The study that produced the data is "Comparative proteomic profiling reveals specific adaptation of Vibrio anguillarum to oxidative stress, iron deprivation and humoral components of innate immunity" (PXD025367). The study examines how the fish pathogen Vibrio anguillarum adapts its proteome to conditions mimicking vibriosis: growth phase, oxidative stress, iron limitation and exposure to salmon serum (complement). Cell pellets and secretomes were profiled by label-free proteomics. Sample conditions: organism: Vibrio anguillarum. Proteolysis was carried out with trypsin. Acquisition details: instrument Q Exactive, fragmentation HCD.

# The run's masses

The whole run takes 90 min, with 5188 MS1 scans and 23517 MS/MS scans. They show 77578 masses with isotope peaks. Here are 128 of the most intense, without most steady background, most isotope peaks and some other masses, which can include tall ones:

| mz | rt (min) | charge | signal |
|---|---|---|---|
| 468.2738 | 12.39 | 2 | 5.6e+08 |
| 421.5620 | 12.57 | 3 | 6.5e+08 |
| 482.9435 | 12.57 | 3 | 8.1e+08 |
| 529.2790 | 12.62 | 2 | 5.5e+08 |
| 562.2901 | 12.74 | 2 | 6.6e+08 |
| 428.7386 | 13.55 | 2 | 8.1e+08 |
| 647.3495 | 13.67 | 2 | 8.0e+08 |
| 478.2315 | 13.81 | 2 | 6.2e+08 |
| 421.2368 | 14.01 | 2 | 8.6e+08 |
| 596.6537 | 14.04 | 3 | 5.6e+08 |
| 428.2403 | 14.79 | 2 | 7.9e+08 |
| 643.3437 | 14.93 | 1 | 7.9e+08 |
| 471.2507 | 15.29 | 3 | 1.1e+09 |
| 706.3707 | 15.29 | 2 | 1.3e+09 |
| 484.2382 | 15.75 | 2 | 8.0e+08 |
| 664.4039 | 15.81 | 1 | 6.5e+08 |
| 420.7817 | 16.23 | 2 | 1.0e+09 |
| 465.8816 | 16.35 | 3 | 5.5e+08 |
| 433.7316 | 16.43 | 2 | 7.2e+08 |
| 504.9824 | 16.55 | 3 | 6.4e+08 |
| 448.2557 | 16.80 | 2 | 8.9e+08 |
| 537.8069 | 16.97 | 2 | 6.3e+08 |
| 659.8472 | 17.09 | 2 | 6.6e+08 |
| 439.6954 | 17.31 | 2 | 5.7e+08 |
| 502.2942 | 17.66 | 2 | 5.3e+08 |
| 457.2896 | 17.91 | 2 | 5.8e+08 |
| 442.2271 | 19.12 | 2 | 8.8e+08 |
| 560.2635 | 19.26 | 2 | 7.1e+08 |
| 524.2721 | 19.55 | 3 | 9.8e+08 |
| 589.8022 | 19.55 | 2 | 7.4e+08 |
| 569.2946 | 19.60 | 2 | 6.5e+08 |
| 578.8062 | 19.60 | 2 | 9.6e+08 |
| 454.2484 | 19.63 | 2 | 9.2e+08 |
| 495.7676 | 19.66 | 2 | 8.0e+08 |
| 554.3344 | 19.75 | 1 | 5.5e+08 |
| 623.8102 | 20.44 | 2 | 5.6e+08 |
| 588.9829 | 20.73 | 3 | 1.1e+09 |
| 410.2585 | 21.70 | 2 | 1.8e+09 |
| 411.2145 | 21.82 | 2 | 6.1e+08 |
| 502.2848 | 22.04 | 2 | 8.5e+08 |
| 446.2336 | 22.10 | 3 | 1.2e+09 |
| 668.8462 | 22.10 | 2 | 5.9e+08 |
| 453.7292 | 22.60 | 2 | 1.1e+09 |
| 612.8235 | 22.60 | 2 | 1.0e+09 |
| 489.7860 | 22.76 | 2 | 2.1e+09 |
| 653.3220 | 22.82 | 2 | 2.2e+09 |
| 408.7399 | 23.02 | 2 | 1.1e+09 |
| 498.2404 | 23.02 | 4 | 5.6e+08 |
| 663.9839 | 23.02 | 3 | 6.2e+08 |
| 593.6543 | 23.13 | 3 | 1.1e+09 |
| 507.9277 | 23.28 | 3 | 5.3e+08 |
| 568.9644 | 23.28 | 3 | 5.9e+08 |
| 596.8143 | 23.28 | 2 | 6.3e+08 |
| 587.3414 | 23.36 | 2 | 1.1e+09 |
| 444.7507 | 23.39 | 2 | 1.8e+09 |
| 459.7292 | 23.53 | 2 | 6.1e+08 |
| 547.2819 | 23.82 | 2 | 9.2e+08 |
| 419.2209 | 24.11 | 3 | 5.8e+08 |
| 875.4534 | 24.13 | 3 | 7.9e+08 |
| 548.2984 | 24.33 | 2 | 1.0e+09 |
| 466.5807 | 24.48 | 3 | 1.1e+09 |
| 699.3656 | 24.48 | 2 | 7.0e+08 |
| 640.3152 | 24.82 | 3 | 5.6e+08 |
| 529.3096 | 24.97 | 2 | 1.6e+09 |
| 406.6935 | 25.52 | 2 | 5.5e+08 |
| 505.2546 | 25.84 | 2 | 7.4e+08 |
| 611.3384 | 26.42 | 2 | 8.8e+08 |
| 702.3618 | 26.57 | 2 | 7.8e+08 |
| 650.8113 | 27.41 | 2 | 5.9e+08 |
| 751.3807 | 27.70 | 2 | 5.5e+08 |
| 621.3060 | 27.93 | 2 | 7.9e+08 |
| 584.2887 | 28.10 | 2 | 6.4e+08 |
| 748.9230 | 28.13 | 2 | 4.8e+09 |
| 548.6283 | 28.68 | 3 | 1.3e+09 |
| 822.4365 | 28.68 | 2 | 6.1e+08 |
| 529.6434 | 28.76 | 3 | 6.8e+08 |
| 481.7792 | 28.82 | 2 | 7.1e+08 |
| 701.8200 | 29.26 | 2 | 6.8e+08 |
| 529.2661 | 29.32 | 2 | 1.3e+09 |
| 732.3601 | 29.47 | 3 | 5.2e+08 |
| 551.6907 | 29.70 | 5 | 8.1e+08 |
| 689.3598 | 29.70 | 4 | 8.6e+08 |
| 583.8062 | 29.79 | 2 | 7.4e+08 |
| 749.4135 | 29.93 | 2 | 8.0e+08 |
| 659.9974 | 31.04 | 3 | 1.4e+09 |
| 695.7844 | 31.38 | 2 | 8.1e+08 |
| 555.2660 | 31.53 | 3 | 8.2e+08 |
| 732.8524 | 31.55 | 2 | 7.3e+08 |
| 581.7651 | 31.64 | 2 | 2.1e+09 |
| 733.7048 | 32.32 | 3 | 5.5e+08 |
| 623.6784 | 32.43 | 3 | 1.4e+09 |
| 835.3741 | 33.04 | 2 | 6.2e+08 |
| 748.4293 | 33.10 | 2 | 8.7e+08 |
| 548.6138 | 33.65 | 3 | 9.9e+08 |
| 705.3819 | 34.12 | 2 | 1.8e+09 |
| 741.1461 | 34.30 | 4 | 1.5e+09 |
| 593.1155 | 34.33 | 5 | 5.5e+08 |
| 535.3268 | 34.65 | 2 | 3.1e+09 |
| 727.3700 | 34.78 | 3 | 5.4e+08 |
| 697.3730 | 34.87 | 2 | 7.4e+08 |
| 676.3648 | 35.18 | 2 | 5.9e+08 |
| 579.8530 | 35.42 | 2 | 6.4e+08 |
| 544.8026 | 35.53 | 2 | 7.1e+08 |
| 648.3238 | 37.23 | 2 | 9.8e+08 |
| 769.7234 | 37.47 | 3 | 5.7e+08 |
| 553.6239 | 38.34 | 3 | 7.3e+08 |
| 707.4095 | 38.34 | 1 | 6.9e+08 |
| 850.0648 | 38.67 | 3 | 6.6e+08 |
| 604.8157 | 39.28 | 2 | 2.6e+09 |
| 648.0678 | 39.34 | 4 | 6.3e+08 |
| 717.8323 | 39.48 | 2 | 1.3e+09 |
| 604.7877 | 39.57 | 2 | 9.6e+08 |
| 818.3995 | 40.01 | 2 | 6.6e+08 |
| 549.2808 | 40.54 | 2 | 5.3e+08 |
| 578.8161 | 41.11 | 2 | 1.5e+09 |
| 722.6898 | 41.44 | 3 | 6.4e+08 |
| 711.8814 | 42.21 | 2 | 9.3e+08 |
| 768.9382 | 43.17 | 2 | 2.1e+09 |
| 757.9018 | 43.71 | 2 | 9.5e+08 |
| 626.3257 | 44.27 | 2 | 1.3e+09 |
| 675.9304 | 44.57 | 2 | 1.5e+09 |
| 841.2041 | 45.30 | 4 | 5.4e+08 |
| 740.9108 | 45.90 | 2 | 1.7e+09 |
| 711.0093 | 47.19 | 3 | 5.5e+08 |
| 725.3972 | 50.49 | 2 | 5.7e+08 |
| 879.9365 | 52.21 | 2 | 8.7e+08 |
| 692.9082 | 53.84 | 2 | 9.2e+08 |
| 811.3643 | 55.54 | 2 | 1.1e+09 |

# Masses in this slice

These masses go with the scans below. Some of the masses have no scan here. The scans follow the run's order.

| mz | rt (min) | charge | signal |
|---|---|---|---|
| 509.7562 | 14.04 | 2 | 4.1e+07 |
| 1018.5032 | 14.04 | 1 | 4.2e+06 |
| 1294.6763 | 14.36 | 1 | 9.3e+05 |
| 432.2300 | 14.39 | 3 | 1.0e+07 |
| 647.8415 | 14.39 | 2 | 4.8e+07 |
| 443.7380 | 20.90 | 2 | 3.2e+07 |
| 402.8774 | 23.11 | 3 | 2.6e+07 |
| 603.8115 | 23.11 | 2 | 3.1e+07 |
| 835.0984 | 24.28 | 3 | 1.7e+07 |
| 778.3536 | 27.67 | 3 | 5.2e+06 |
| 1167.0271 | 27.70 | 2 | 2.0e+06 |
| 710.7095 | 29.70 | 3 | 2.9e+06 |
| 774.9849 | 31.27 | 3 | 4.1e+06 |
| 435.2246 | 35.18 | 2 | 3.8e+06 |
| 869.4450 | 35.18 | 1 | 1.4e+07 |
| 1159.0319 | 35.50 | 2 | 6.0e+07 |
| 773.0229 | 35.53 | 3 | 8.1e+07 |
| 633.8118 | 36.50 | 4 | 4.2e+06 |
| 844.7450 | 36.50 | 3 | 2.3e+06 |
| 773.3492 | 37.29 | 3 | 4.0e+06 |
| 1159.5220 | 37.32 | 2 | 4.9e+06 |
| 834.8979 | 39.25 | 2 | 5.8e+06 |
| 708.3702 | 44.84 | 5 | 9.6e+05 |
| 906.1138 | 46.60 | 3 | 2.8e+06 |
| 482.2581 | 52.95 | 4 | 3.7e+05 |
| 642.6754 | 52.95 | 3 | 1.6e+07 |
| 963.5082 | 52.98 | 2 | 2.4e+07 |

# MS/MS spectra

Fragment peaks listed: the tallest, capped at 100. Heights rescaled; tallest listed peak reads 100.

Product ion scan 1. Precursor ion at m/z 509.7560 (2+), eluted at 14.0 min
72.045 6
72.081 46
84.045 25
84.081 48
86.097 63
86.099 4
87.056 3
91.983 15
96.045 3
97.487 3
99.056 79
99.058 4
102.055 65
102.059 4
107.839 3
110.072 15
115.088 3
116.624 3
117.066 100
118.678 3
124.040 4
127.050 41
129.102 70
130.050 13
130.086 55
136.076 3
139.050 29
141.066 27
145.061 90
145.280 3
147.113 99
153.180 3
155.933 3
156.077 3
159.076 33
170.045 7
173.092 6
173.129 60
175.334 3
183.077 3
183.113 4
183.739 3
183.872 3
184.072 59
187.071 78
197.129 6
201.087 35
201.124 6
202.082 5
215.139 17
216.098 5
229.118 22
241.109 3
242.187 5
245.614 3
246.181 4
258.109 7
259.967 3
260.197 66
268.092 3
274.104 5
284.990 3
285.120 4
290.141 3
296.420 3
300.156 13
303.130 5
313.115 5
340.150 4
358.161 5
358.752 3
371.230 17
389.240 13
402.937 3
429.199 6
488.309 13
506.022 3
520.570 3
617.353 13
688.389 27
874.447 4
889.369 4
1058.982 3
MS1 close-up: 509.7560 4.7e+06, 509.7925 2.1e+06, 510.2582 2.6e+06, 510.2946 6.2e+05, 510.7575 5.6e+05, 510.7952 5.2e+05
Marked peaks: [(72.081, "imm(V)"), (84.045, "imm(E-H2O)"), (84.081, "imm(K-NH3)"), (86.097, "imm(L/I)"), (102.055, "imm(E)"), (117.066, "a2"), (127.050, "b2-H2O"), (129.102, "y1-H2O"), (130.086, "y1-NH3"), (145.061, "b2"), (147.113, "y1"), (159.076, "internal GE-CO"), (173.092, "internal EA-CO"), (183.077, "internal EA-H2O"), (184.072, "b3-H2O"), (187.071, "internal GE"), (201.087, "internal EA"), (201.124, "internal EV-CO"), (202.082, "b3"), (229.118, "internal EV"), (242.187, "y2-H2O"), (258.109, "internal GEA"), (260.197, "y2"), (274.104, "internal SGE"), (300.156, "internal AEV"), (313.115, "b4-H2O"), (340.150, "internal EVE-H2O"), (358.161, "internal EVE"), (371.230, "y3-H2O"), (389.240, "y3"), (429.199, "internal EAEV"), (488.309, "y4"), (617.353, "y5"), (688.389, "y6"), (874.447, "y8")]
Proposed peptide: GSGEAEVELK
Match probability: 99%

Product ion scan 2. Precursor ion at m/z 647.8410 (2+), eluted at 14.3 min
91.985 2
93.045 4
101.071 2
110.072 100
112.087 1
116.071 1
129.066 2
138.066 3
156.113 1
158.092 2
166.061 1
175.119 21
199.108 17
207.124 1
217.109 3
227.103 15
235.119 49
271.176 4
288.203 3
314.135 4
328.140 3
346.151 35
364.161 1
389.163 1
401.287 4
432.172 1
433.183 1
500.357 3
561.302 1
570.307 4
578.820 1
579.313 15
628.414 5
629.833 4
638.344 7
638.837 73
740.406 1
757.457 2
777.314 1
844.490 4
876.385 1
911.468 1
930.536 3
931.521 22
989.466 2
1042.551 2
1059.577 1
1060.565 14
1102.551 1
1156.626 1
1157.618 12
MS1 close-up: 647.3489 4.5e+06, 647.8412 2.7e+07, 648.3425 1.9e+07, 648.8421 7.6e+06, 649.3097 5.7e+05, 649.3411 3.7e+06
Marked peaks: [(101.071, "imm(Q)"), (110.072, "imm(H)"), (112.087, "imm(R-NH3)"), (158.092, "y1-NH3"), (175.119, "y1"), (199.108, "internal PE-CO"), (207.124, "a2"), (217.109, "b2-H2O"), (227.103, "internal PE"), (235.119, "b2"), (271.176, "y2-NH3"), (288.203, "y2"), (314.135, "internal PES"), (346.151, "b3-H2O"), (364.161, "b3"), (389.163, "b7-H2O²⁺"), (401.287, "y3"), (432.172, "internal SSQ[Deamidated]Q"), (433.183, "b4-H2O"), (500.357, "y4"), (570.307, "y10-H2O²⁺"), (579.313, "y10²⁺"), (628.414, "y5"), (638.837, "p-H2O²⁺"), (757.457, "y6"), (777.314, "b7-H2O"), (844.490, "y7"), (876.385, "b8-H2O"), (931.521, "y8"), (989.466, "b9-H2O"), (1042.551, "y9-H2O"), (1060.565, "y9"), (1102.551, "b10-H2O"), (1157.618, "y10")]
Proposed peptide: HPESSQ[Deamidated]QVILR
Match probability: 95%

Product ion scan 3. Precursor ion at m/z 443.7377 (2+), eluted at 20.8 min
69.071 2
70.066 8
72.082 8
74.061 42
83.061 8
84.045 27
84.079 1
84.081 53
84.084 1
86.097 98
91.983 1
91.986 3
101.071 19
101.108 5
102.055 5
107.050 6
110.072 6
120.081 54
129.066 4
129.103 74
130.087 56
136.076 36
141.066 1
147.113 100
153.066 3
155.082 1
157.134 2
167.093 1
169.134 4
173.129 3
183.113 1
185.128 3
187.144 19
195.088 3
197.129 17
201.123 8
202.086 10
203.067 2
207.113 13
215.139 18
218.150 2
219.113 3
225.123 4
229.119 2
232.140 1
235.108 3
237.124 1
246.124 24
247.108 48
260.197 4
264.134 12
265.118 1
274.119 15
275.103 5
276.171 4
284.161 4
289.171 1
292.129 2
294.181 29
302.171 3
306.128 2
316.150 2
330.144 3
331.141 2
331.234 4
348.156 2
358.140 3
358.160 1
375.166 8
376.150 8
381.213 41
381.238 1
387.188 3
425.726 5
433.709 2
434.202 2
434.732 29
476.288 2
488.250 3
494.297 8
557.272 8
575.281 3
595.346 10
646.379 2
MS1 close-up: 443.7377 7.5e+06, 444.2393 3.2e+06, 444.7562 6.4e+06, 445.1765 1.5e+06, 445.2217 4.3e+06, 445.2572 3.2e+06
Marked peaks: [(74.061, "imm(T)"), (84.045, "imm(Q-NH3)"), (84.081, "imm(K-NH3)"), (86.097, "imm(L/I)"), (101.071, "a1"), (101.108, "imm(K)"), (120.081, "imm(F)"), (129.103, "y1-H2O"), (130.087, "y1-NH3"), (136.076, "imm(Y)"), (147.113, "y1"), (173.129, "internal LS-CO"), (183.113, "internal LS-H2O"), (187.144, "internal TL-CO"), (197.129, "internal TL-H2O"), (201.123, "internal LS"), (207.113, "internal SF-CO"), (215.139, "internal TL"), (235.108, "internal SF"), (237.124, "internal YT-CO"), (247.108, "internal YT-H2O"), (264.134, "a2"), (265.118, "internal YT"), (274.119, "b2-H2O"), (275.103, "b2-NH3"), (276.171, "y2-H2O"), (284.161, "internal TLS-H2O"), (289.171, "y5-H2O²⁺"), (292.129, "b2"), (294.181, "y2"), (302.171, "internal TLS"), (375.166, "b3-H2O"), (376.150, "b3-NH3"), (381.213, "y3"), (434.732, "p-H2O²⁺"), (476.288, "y4-H2O"), (488.250, "b4-H2O"), (494.297, "y4"), (575.281, "b5-H2O"), (595.346, "y5")]
Proposed peptide: QYTLSFK
Match probability: 98%

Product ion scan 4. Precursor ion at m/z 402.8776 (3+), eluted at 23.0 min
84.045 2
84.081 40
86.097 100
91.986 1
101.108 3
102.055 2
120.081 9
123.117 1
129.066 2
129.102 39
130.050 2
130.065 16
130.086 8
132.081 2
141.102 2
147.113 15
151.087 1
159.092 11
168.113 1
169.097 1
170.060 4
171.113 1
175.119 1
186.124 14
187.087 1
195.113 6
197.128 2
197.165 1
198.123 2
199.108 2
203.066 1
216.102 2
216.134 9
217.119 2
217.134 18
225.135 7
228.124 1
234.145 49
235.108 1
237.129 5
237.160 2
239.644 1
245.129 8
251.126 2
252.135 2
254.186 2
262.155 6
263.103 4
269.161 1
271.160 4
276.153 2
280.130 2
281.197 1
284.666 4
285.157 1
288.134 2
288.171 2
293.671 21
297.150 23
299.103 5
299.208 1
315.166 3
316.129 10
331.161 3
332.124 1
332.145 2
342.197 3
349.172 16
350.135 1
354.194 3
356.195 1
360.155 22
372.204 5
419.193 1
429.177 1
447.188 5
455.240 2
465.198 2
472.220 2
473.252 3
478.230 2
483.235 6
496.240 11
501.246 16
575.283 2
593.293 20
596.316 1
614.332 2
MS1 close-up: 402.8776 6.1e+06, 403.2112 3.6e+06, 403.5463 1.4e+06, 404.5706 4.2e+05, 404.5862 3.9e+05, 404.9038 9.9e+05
Marked peaks: [(84.045, "imm(E-H2O)"), (84.081, "imm(K-NH3)"), (86.097, "imm(L/I)"), (101.108, "imm(K)"), (102.055, "imm(E)"), (120.081, "imm(F)"), (129.102, "y1-H2O"), (130.086, "y1-NH3"), (147.113, "y1"), (159.092, "imm(W)"), (168.113, "b2-H2O"), (169.097, "b2-NH3"), (186.124, "b2"), (203.066, "internal DS"), (216.134, "y2-H2O"), (217.119, "y2-NH3"), (217.134, "internal PF-CO"), (234.145, "y2"), (235.108, "internal FD-CO"), (245.129, "internal PF"), (251.126, "b4²⁺"), (263.103, "internal FD"), (288.134, "internal WE-CO"), (297.150, "y5²⁺"), (316.129, "internal WE"), (331.161, "y3-H2O"), (332.124, "internal FDS-H2O"), (332.145, "y3-NH3"), (349.172, "y3"), (350.135, "internal FDS"), (354.194, "b3-H2O"), (356.195, "b6²⁺"), (360.155, "internal PFD"), (372.204, "b3"), (447.188, "internal PFDS"), (473.252, "a4"), (478.230, "y4-H2O"), (483.235, "b4-H2O"), (496.240, "y4"), (501.246, "b4"), (575.283, "y5-H2O"), (593.293, "y5"), (596.316, "b5-H2O"), (614.332, "b5")]
Proposed peptide: GKWEIPFDSK
Match probability: 99%

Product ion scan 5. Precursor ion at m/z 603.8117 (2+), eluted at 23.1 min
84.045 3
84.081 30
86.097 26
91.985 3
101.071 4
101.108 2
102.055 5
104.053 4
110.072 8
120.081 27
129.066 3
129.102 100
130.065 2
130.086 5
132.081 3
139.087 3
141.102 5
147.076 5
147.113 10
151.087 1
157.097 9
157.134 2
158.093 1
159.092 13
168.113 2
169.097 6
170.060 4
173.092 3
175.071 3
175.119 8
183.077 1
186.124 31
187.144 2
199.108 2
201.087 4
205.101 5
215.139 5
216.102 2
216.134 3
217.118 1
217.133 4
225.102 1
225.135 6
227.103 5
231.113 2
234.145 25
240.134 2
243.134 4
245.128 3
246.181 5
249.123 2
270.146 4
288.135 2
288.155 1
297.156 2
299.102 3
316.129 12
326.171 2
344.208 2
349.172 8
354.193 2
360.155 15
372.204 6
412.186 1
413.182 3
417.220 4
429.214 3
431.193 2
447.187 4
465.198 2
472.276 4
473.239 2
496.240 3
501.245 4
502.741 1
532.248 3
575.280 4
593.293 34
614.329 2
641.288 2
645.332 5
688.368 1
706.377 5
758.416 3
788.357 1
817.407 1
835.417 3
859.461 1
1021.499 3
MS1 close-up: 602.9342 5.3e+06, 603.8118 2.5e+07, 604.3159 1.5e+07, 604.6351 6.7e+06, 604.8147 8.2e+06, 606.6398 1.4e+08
The same neutral mass as scan 4, at another charge and at about the same time. Shared peaks include scan 4's b3, b4, b5, y1, y2, y3, y4 and y5.
Marked peaks: [(84.045, "imm(E-H2O)"), (84.081, "imm(K-NH3)"), (86.097, "imm(L/I)"), (101.108, "imm(K)"), (102.055, "imm(E)"), (120.081, "imm(F)"), (129.102, "y1-H2O"), (130.086, "y1-NH3"), (147.113, "y1"), (159.092, "imm(W)"), (168.113, "b2-H2O"), (169.097, "b2-NH3"), (186.124, "b2"), (215.139, "internal EI-CO"), (216.134, "y2-H2O"), (217.118, "y2-NH3"), (217.133, "internal PF-CO"), (234.145, "y2"), (243.134, "internal EI"), (245.128, "internal PF"), (288.135, "internal WE-CO"), (316.129, "internal WE"), (344.208, "a3"), (349.172, "y3"), (354.193, "b3-H2O"), (360.155, "internal PFD"), (372.204, "b3"), (429.214, "internal WEI"), (447.187, "internal PFDS"), (473.239, "internal IPFD"), (496.240, "y4"), (501.245, "b4"), (502.741, "y8-NH3²⁺"), (575.280, "y5-H2O"), (593.293, "y5"), (614.329, "b5"), (688.368, "y6-H2O"), (706.377, "y6"), (817.407, "y7-H2O"), (835.417, "y7"), (1021.499, "y8")]
Proposed peptide: GKWEIPFDSK
Match probability: 99%

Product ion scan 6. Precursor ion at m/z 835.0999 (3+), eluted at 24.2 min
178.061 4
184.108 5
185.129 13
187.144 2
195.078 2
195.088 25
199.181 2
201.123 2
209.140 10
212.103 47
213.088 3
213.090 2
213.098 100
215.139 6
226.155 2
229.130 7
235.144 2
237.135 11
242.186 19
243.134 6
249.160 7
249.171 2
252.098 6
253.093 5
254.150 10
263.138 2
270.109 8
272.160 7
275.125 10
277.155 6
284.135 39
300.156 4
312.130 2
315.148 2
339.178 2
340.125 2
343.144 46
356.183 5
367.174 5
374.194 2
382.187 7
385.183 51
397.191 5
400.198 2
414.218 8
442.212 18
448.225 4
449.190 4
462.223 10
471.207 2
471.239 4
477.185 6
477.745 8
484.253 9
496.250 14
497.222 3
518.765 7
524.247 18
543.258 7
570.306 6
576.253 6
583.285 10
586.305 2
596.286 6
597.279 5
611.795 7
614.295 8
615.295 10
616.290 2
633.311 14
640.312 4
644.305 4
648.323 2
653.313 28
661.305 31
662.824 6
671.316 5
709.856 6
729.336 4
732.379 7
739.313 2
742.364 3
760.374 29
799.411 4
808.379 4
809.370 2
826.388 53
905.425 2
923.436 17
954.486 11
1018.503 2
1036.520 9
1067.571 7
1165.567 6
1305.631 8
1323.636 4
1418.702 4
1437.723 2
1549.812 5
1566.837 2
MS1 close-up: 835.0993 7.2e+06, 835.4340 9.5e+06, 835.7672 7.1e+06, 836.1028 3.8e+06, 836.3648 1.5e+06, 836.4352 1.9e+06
Marked peaks: no ion series assigned
Proposed peptide: no reliable match

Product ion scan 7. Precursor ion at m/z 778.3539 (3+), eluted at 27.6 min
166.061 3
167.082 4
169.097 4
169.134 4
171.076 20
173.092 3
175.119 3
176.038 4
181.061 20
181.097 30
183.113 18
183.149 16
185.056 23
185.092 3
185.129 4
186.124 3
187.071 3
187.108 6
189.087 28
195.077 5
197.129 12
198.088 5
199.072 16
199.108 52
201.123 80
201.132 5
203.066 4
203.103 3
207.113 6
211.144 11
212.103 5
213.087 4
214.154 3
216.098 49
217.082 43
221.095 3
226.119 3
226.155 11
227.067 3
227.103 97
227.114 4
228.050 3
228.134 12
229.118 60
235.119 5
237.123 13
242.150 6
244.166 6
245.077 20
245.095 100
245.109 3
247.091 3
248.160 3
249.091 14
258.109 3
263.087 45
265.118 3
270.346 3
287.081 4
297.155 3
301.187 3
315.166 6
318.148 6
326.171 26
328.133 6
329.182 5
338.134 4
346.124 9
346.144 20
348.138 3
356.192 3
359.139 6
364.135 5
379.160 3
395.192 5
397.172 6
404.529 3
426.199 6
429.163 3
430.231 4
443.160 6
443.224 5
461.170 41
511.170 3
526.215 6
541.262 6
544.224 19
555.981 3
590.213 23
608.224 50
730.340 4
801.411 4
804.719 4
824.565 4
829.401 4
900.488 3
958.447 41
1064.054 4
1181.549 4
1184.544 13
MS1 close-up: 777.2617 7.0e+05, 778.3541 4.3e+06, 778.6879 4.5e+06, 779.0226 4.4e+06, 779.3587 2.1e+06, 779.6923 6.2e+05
Marked peaks: [(201.123, "a2"), (229.118, "b2"), (245.077, "y2-H2O"), (263.087, "y2"), (297.155, "internal VSQ-H2O"), (315.166, "internal VSQ"), (326.171, "internal PEV"), (328.133, "internal PM[Oxidation]T-H2O"), (329.182, "internal SQL"), (346.124, "y3-H2O"), (346.144, "internal PM[Oxidation]T"), (356.192, "internal QLN"), (359.139, "internal NPM[Oxidation]"), (364.135, "y3"), (443.224, "internal SQLN"), (461.170, "internal PM[Oxidation]TD"), (511.170, "y4"), (541.262, "internal PEVSQ"), (544.224, "y5-CH4SO"), (590.213, "y5-H2O"), (608.224, "y5"), (801.411, "a7"), (829.401, "b7"), (958.447, "b8"), (1184.544, "b10")]
Proposed peptide: VEDTDRLEPEVSQLNPM[Oxidation]TDE
Match probability: 90%

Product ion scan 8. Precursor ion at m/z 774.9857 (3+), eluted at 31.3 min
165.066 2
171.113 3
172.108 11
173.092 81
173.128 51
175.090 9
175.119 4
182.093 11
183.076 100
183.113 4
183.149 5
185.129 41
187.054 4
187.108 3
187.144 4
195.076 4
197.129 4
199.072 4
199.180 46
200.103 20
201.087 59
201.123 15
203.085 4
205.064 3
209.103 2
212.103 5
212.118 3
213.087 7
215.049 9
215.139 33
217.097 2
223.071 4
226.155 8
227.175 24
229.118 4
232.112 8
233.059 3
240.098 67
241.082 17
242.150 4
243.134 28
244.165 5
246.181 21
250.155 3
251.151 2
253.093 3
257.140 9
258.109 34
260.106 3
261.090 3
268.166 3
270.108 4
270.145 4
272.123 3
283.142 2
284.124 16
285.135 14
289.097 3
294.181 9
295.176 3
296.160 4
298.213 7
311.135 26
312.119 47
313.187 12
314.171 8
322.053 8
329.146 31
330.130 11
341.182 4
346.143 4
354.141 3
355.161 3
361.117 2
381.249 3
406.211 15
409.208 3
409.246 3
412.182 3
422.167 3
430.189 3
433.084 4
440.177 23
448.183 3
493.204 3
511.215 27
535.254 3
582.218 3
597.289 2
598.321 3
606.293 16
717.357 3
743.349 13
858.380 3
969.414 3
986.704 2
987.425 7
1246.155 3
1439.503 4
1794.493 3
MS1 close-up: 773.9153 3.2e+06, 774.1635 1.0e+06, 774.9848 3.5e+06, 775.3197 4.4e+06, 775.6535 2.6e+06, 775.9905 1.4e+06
Marked peaks: [(173.092, "a2"), (183.076, "b2-H2O"), (201.087, "b2"), (246.181, "y2"), (298.213, "internal ALL"), (311.135, "b3-H2O"), (312.119, "b3-NH3"), (313.187, "internal QAL"), (329.146, "b3"), (361.117, "internal AEC[Carbamidomethyl]"), (406.211, "y3"), (535.254, "y4"), (606.293, "y5"), (743.349, "y6"), (858.380, "y7"), (969.414, "y8-H2O"), (987.425, "y8")]
Proposed peptide: AEQALLQC[Carbamidomethyl]C[Carbamidomethyl]DM[Oxidation]EDHAEC[Carbamidomethyl]VK
Match probability: 99%

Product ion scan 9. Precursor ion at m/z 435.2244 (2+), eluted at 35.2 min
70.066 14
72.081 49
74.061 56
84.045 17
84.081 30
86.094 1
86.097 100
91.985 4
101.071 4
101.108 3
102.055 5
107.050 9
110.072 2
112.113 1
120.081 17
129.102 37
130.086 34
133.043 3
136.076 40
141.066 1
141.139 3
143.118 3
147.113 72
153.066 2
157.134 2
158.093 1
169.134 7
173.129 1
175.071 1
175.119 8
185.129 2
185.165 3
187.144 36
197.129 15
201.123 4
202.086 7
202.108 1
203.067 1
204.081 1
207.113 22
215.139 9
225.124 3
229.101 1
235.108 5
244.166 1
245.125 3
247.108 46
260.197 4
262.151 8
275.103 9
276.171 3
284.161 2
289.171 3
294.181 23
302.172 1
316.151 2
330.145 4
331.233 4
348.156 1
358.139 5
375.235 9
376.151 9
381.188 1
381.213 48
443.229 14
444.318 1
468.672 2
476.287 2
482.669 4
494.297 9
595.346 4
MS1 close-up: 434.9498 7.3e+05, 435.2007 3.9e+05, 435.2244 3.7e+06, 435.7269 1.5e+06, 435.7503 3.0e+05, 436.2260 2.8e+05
Relative to scan 3, this peptide measures about 17.03 Da lighter. Shared peaks include that scan's y1, y2, y3, y4 and y5. Moved by the same mass: scan 3's b2 to 275.103.
Marked peaks: [(74.061, "imm(T)"), (84.045, "a1"), (84.081, "imm(K-NH3)"), (86.097, "imm(L/I)"), (101.071, "imm(Q)"), (101.108, "imm(K)"), (120.081, "imm(F)"), (129.102, "y1-H2O"), (130.086, "y1-NH3"), (136.076, "imm(Y)"), (147.113, "y1"), (173.129, "internal LS-CO"), (187.144, "internal TL-CO"), (197.129, "internal TL-H2O"), (201.123, "internal LS"), (207.113, "internal SF-CO"), (215.139, "internal TL"), (235.108, "internal SF"), (247.108, "a2"), (275.103, "b2"), (276.171, "y2-H2O"), (284.161, "internal TLS-H2O"), (289.171, "y5-H2O²⁺"), (294.181, "y2"), (302.172, "internal TLS"), (348.156, "a3"), (358.139, "b3-H2O"), (376.151, "b3"), (381.213, "y3"), (476.287, "y4-H2O"), (494.297, "y4"), (595.346, "y5")]
Proposed peptide: [Gln->pyro-Glu]-QYTLSFK
Match probability: 95%

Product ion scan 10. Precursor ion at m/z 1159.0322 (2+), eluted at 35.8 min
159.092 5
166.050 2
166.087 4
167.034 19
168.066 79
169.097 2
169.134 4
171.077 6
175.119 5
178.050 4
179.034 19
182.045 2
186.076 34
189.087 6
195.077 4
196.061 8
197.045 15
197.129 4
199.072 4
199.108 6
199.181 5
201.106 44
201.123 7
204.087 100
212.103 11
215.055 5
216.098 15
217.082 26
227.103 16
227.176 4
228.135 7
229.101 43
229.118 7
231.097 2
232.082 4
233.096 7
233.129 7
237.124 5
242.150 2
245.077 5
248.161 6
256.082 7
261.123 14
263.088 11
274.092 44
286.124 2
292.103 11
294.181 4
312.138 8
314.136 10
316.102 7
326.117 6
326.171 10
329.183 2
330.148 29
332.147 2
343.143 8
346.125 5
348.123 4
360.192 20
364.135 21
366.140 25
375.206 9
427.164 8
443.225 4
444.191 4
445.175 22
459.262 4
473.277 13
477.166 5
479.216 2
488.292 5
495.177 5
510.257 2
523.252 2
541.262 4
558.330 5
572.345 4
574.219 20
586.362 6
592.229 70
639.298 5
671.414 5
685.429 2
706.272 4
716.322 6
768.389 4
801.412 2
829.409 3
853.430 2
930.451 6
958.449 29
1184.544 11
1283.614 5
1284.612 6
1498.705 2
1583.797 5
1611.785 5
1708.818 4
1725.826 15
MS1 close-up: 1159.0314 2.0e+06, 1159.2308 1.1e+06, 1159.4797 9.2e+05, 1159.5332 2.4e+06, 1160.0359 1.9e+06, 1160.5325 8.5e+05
Relative to scan 7, this peptide measures about 15.99 Da lighter. Shared peaks include that scan's b2, b7, b8, b10, y2 and y3. Shifted by that mass: that scan's y4 to 495.177, y5 to 592.229.
Marked peaks: [(201.123, "a2"), (229.118, "b2"), (245.077, "y2-H2O"), (263.088, "y2"), (312.138, "internal PMT-H2O"), (326.171, "internal PEV"), (329.183, "internal SQL"), (330.148, "internal PMT"), (343.143, "internal NPM"), (346.125, "y3-H2O"), (348.123, "internal MTD"), (364.135, "y3"), (443.225, "internal SQLN"), (444.191, "internal NPMT"), (445.175, "internal PMTD"), (477.166, "y4-H2O"), (495.177, "y4"), (541.262, "internal PEVSQ"), (574.219, "y5-H2O"), (592.229, "y5"), (706.272, "y6"), (716.322, "b6"), (801.412, "a7"), (829.409, "b7"), (930.451, "a8"), (958.449, "b8"), (1184.544, "b10"), (1283.614, "b11"), (1284.612, "b11 iso1"), (1498.705, "b13"), (1583.797, "a14"), (1611.785, "b14"), (1708.818, "b15-NH3"), (1725.826, "b15")]
Proposed peptide: VEDTDRLEPEVSQLNPMTDE
Match probability: 99%

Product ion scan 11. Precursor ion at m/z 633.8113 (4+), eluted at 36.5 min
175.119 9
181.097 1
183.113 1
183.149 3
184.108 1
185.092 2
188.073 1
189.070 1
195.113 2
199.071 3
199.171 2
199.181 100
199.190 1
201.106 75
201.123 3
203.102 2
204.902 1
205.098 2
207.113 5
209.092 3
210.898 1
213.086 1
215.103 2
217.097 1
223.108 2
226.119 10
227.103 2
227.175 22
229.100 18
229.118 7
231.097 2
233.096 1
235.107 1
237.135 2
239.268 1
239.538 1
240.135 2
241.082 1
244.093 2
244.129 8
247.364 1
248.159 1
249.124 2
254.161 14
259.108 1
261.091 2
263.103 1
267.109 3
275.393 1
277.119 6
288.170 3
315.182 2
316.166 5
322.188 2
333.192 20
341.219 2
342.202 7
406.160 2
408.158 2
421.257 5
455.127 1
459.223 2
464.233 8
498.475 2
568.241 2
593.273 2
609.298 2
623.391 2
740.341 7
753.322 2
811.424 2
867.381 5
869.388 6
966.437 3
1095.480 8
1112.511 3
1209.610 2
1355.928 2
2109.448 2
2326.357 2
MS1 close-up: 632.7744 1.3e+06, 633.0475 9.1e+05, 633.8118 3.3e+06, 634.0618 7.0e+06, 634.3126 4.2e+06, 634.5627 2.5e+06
Marked peaks: [(199.181, "a2"), (227.175, "b2"), (315.182, "y2-H2O"), (316.166, "y2-NH3"), (333.192, "y2"), (406.160, "internal EFE"), (408.158, "internal FEM"), (464.233, "y3"), (593.273, "y4"), (609.298, "internal PRPEE"), (740.341, "y5"), (869.388, "y6"), (1095.480, "y8-NH3"), (1112.511, "y8")]
Proposed peptide: LLPMPRPEEEEVDKEFEMWK
Match probability: 90%

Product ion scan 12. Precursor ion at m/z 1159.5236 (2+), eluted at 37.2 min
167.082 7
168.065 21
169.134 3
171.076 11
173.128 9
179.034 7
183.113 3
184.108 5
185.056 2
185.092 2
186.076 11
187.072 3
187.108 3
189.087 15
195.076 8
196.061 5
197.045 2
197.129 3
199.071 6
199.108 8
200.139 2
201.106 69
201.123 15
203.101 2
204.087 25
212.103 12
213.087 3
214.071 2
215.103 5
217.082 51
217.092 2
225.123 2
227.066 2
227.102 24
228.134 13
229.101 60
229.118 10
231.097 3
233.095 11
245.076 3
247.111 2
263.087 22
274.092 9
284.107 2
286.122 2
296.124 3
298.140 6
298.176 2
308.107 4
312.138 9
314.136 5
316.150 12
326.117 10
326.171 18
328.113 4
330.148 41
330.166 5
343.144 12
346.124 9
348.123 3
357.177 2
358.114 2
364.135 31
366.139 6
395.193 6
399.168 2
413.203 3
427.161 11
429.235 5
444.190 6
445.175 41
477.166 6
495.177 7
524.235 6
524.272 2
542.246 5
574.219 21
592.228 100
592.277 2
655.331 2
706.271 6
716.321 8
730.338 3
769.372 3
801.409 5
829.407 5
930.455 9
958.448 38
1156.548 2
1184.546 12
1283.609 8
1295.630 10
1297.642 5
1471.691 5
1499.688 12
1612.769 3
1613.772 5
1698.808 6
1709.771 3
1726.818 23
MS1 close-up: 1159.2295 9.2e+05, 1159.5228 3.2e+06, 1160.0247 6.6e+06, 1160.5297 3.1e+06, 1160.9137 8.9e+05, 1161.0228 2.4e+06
Against scan 10, this peptide measures about 0.98 Da heavier. Recurring here: scan 10's b8, b10, b11, y2, y3, y4, y5 and y6. Shifted by that mass: that scan's b13 to 1499.688, b14 to 1612.769, b15 to 1726.818.
Marked peaks: [(201.123, "a2"), (229.118, "b2"), (245.076, "y2-H2O"), (263.087, "y2"), (312.138, "internal PMT-H2O"), (316.150, "a3"), (326.171, "internal PEV"), (330.148, "internal PMT"), (330.166, "internal SQ[Deamidated]L"), (343.144, "internal NPM"), (346.124, "y3-H2O"), (348.123, "internal MTD"), (357.177, "internal Q[Deamidated]LN"), (364.135, "y3"), (413.203, "internal PEVS"), (429.235, "internal VSQ[Deamidated]L"), (444.190, "internal NPMT"), (445.175, "internal PMTD"), (477.166, "y4-H2O"), (495.177, "y4"), (542.246, "internal PEVSQ[Deamidated]"), (574.219, "y5-H2O"), (592.228, "y5"), (655.331, "internal PEVSQ[Deamidated]L"), (706.271, "y6"), (716.321, "b6"), (801.409, "a7"), (829.407, "b7"), (930.455, "a8"), (958.448, "b8"), (1156.548, "a10"), (1184.546, "b10"), (1283.609, "b11"), (1471.691, "a13"), (1499.688, "b13"), (1612.769, "b14"), (1613.772, "b14 iso1"), (1698.808, "a15"), (1709.771, "b15-NH3"), (1726.818, "b15")]
Proposed peptide: VEDTDRLEPEVSQ[Deamidated]LNPMTDE
Match probability: 98%

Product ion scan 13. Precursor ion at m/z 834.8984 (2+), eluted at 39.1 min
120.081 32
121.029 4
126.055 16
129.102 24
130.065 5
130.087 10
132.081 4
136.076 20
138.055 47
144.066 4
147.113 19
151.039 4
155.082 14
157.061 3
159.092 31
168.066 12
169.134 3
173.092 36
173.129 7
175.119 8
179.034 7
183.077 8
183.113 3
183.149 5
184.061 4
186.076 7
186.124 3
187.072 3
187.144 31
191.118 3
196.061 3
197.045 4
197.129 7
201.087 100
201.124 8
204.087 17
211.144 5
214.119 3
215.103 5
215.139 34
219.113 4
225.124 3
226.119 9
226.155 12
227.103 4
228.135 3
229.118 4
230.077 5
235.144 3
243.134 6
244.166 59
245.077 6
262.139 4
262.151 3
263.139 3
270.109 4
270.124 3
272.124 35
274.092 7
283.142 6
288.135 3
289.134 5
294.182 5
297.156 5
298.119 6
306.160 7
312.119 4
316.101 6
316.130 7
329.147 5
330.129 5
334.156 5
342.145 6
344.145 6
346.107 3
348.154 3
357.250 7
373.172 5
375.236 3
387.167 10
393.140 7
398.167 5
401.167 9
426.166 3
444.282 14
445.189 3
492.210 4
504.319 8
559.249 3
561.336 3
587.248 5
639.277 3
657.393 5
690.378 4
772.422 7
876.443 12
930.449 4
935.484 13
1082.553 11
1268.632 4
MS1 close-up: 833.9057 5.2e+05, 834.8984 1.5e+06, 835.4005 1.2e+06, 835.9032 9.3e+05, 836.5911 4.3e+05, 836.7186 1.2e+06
Marked peaks: [(120.081, "imm(F)"), (129.102, "y1-H2O"), (130.087, "y1-NH3"), (136.076, "imm(Y)"), (147.113, "y1"), (159.092, "imm(W)"), (173.092, "a2"), (173.129, "internal SL-CO"), (183.077, "b2-H2O"), (183.113, "internal SL-H2O"), (183.149, "internal LP-CO"), (186.124, "internal NV-CO"), (201.087, "b2"), (201.124, "internal SL"), (211.144, "internal LP"), (214.119, "internal NV"), (226.155, "y2-H2O"), (230.077, "internal DN"), (244.166, "y2"), (272.124, "b3"), (288.135, "internal EW-CO"), (298.119, "internal EW-H2O"), (306.160, "internal WF-CO"), (312.119, "internal EAE-H2O"), (316.130, "internal EW"), (329.147, "internal DNV"), (330.129, "internal EAE"), (334.156, "internal WF"), (357.250, "y3"), (373.172, "a4"), (387.167, "internal AEW"), (393.140, "internal YDN"), (401.167, "b4"), (426.166, "internal FYD"), (444.282, "y4"), (492.210, "internal YDNV"), (559.249, "a5"), (587.248, "b5"), (657.393, "y6"), (772.422, "y7"), (935.484, "y8"), (1082.553, "y9"), (1268.632, "y10")]
Proposed peptide: AEAEWFYDNVSLPK
Match probability: 99%

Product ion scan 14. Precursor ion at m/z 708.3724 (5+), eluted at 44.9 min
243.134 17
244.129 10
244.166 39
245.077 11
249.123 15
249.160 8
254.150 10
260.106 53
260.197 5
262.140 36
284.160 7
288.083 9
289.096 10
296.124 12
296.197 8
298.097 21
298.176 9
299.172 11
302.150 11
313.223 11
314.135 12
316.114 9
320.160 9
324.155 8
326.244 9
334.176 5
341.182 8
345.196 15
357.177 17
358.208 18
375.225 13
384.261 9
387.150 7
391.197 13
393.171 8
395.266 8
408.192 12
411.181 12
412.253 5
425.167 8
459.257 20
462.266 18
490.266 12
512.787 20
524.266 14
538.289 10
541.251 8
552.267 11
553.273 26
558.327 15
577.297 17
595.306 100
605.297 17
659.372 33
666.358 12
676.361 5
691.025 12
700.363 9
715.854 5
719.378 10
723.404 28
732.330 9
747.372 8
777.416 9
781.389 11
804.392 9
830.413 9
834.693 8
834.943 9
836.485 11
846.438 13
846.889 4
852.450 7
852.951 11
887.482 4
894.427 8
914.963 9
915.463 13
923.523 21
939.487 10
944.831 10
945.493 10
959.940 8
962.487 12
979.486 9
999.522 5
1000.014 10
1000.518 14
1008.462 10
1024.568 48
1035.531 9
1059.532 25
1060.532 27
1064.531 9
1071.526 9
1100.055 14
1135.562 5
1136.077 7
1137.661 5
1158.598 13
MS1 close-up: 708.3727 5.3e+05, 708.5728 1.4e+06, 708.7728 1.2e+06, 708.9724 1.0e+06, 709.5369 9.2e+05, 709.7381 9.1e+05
Marked peaks: [(244.129, "y2-H2O"), (260.106, "b3"), (262.140, "y2"), (299.172, "internal AGLG"), (316.114, "internal DEA"), (334.176, "internal GLY"), (375.225, "y3"), (391.197, "internal GLYG"), (462.266, "y8²⁺"), (512.787, "y9²⁺"), (538.289, "y4"), (577.297, "y5-H2O"), (595.306, "y5"), (723.404, "y6"), (836.485, "y7"), (846.438, "b16-NH3²⁺"), (915.463, "y16²⁺"), (923.523, "y8"), (944.831, "y25³⁺"), (1024.568, "y9"), (1137.661, "y10")]
Proposed peptide: MAGLGLYGHYVRPHVGTYLDEAITSIKGYLDK
Match probability: 90%

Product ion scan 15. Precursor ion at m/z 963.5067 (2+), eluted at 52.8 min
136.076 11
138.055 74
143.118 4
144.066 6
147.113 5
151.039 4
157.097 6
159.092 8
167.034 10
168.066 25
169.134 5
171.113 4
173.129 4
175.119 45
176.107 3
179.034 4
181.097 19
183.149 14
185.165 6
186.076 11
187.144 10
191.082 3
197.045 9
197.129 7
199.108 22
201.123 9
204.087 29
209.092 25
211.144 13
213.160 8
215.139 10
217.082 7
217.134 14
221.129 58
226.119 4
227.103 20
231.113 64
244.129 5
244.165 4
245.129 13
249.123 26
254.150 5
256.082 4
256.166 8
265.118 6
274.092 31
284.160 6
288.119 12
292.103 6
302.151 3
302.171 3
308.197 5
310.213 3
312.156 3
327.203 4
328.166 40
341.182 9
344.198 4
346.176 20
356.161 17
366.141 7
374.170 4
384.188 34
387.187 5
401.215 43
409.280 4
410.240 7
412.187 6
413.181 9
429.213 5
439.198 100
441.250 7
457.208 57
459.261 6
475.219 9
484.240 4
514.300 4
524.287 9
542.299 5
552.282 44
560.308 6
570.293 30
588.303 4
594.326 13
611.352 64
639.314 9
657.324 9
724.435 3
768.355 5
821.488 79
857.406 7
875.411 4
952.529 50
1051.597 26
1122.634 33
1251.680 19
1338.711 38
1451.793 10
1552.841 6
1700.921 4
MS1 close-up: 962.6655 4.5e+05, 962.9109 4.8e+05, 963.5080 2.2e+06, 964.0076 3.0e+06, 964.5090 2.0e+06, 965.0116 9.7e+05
Marked peaks: [(143.118, "internal AV-CO"), (171.113, "internal AV"), (173.129, "internal LS-CO"), (175.119, "y1"), (183.149, "internal PI-CO"), (187.144, "internal TL-CO"), (197.129, "internal TL-H2O"), (199.108, "a2"), (201.123, "internal LS"), (209.092, "b2-H2O"), (211.144, "internal PI"), (215.139, "internal TL"), (217.082, "internal SE"), (217.134, "internal PF-CO"), (221.129, "internal FT-CO"), (227.103, "b2"), (231.113, "internal FT-H2O"), (245.129, "internal PF"), (249.123, "internal FT"), (284.160, "internal TLS-H2O"), (288.119, "internal SEA"), (302.151, "internal AVM"), (302.171, "internal TLS"), (308.197, "internal PIP"), (346.176, "a3"), (356.161, "b3-H2O"), (374.170, "b3"), (384.188, "y3-NH3"), (387.187, "internal SEAV"), (401.215, "y3"), (441.250, "internal VMPI"), (457.208, "b4-H2O"), (459.261, "internal PFTL"), (475.219, "b4"), (514.300, "y4"), (560.308, "a5"), (570.293, "b5-H2O"), (588.303, "b5"), (594.326, "y5-NH3"), (611.352, "y5"), (657.324, "b6-H2O"), (724.435, "y6"), (821.488, "y7"), (857.406, "b8-H2O"), (875.411, "b8"), (952.529, "y8"), (1051.597, "y9"), (1122.634, "y10"), (1251.680, "y11"), (1338.711, "y12"), (1451.793, "y13"), (1552.841, "y14")]
Proposed peptide: EPFTLSEAVMPIPLPER
Match probability: 99%

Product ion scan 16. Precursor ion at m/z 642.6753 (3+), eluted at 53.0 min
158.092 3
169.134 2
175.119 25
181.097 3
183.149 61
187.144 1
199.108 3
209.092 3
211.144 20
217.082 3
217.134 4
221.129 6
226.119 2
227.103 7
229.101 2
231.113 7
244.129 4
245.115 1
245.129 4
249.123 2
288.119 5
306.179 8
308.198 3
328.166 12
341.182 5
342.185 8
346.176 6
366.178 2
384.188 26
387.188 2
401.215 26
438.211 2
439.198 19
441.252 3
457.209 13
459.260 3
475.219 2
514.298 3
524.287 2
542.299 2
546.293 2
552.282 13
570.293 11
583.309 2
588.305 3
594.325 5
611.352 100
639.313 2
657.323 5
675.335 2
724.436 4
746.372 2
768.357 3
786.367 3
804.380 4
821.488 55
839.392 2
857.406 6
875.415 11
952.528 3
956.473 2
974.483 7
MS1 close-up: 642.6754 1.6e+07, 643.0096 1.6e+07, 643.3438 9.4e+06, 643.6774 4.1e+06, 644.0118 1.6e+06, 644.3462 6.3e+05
Same neutral mass as scan 15, in a different charge state and at about the same time. Recurring here: that scan's b8, y1, y3, y4, y5, y6, y7 and y8.
Marked peaks: [(158.092, "y1-NH3"), (175.119, "y1"), (183.149, "internal PI-CO"), (199.108, "a2"), (209.092, "b2-H2O"), (211.144, "internal PI"), (217.082, "internal SE"), (217.134, "internal PF-CO"), (221.129, "internal FT-CO"), (227.103, "b2"), (229.101, "internal MP"), (231.113, "internal FT-H2O"), (245.129, "internal PF"), (249.123, "internal FT"), (288.119, "internal SEA"), (306.179, "y5²⁺"), (308.198, "internal PIP"), (342.185, "internal MPI"), (346.176, "a3"), (384.188, "y3-NH3"), (387.188, "internal SEAV"), (401.215, "y3"), (441.252, "internal VMPI"), (457.209, "b4-H2O"), (459.260, "internal PFTL"), (475.219, "b4"), (514.298, "y4"), (546.293, "internal PFTLS"), (570.293, "b5-H2O"), (588.305, "b5"), (594.325, "y5-NH3"), (611.352, "y5"), (657.323, "b6-H2O"), (675.335, "b6"), (724.436, "y6"), (786.367, "b7-H2O"), (804.380, "b7"), (821.488, "y7"), (857.406, "b8-H2O"), (875.415, "b8"), (952.528, "y8"), (956.473, "b9-H2O"), (974.483, "b9")]
Proposed peptide: EPFTLSEAVMPIPLPER
Match probability: 99%

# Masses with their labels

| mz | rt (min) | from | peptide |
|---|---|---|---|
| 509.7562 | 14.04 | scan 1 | GSGEAEVELK |
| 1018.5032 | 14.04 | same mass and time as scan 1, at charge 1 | GSGEAEVELK |
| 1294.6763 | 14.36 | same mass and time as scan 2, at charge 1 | HPESSQ[Deamidated]QVILR |
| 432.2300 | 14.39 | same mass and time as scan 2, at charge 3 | HPESSQ[Deamidated]QVILR |
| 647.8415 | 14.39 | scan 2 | HPESSQ[Deamidated]QVILR |
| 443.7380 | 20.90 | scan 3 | QYTLSFK |
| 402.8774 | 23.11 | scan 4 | GKWEIPFDSK |
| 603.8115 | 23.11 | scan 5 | GKWEIPFDSK |
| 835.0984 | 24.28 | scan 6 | not assigned |
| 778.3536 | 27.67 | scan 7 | VEDTDRLEPEVSQLNPM[Oxidation]TDE |
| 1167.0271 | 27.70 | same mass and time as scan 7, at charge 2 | VEDTDRLEPEVSQLNPM[Oxidation]TDE |
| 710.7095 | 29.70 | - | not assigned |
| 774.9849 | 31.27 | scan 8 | AEQALLQC[Carbamidomethyl]C[Carbamidomethyl]DM[Oxidation]EDHAEC[Carbamidomethyl]VK |
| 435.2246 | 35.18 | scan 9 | [Gln->pyro-Glu]-QYTLSFK |
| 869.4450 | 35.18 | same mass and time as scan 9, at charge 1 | [Gln->pyro-Glu]-QYTLSFK |
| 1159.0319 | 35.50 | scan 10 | VEDTDRLEPEVSQLNPMTDE |
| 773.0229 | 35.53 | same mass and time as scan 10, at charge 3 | VEDTDRLEPEVSQLNPMTDE |
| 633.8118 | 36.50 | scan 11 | LLPMPRPEEEEVDKEFEMWK |
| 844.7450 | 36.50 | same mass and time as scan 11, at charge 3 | LLPMPRPEEEEVDKEFEMWK |
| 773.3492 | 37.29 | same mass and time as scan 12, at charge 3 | VEDTDRLEPEVSQ[Deamidated]LNPMTDE |
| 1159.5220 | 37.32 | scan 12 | VEDTDRLEPEVSQ[Deamidated]LNPMTDE |
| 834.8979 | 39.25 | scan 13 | AEAEWFYDNVSLPK |
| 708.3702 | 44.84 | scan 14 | MAGLGLYGHYVRPHVGTYLDEAITSIKGYLDK |
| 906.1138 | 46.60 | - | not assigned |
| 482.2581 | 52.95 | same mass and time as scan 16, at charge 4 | EPFTLSEAVMPIPLPER |
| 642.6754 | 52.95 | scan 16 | EPFTLSEAVMPIPLPER |
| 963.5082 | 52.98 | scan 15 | EPFTLSEAVMPIPLPER |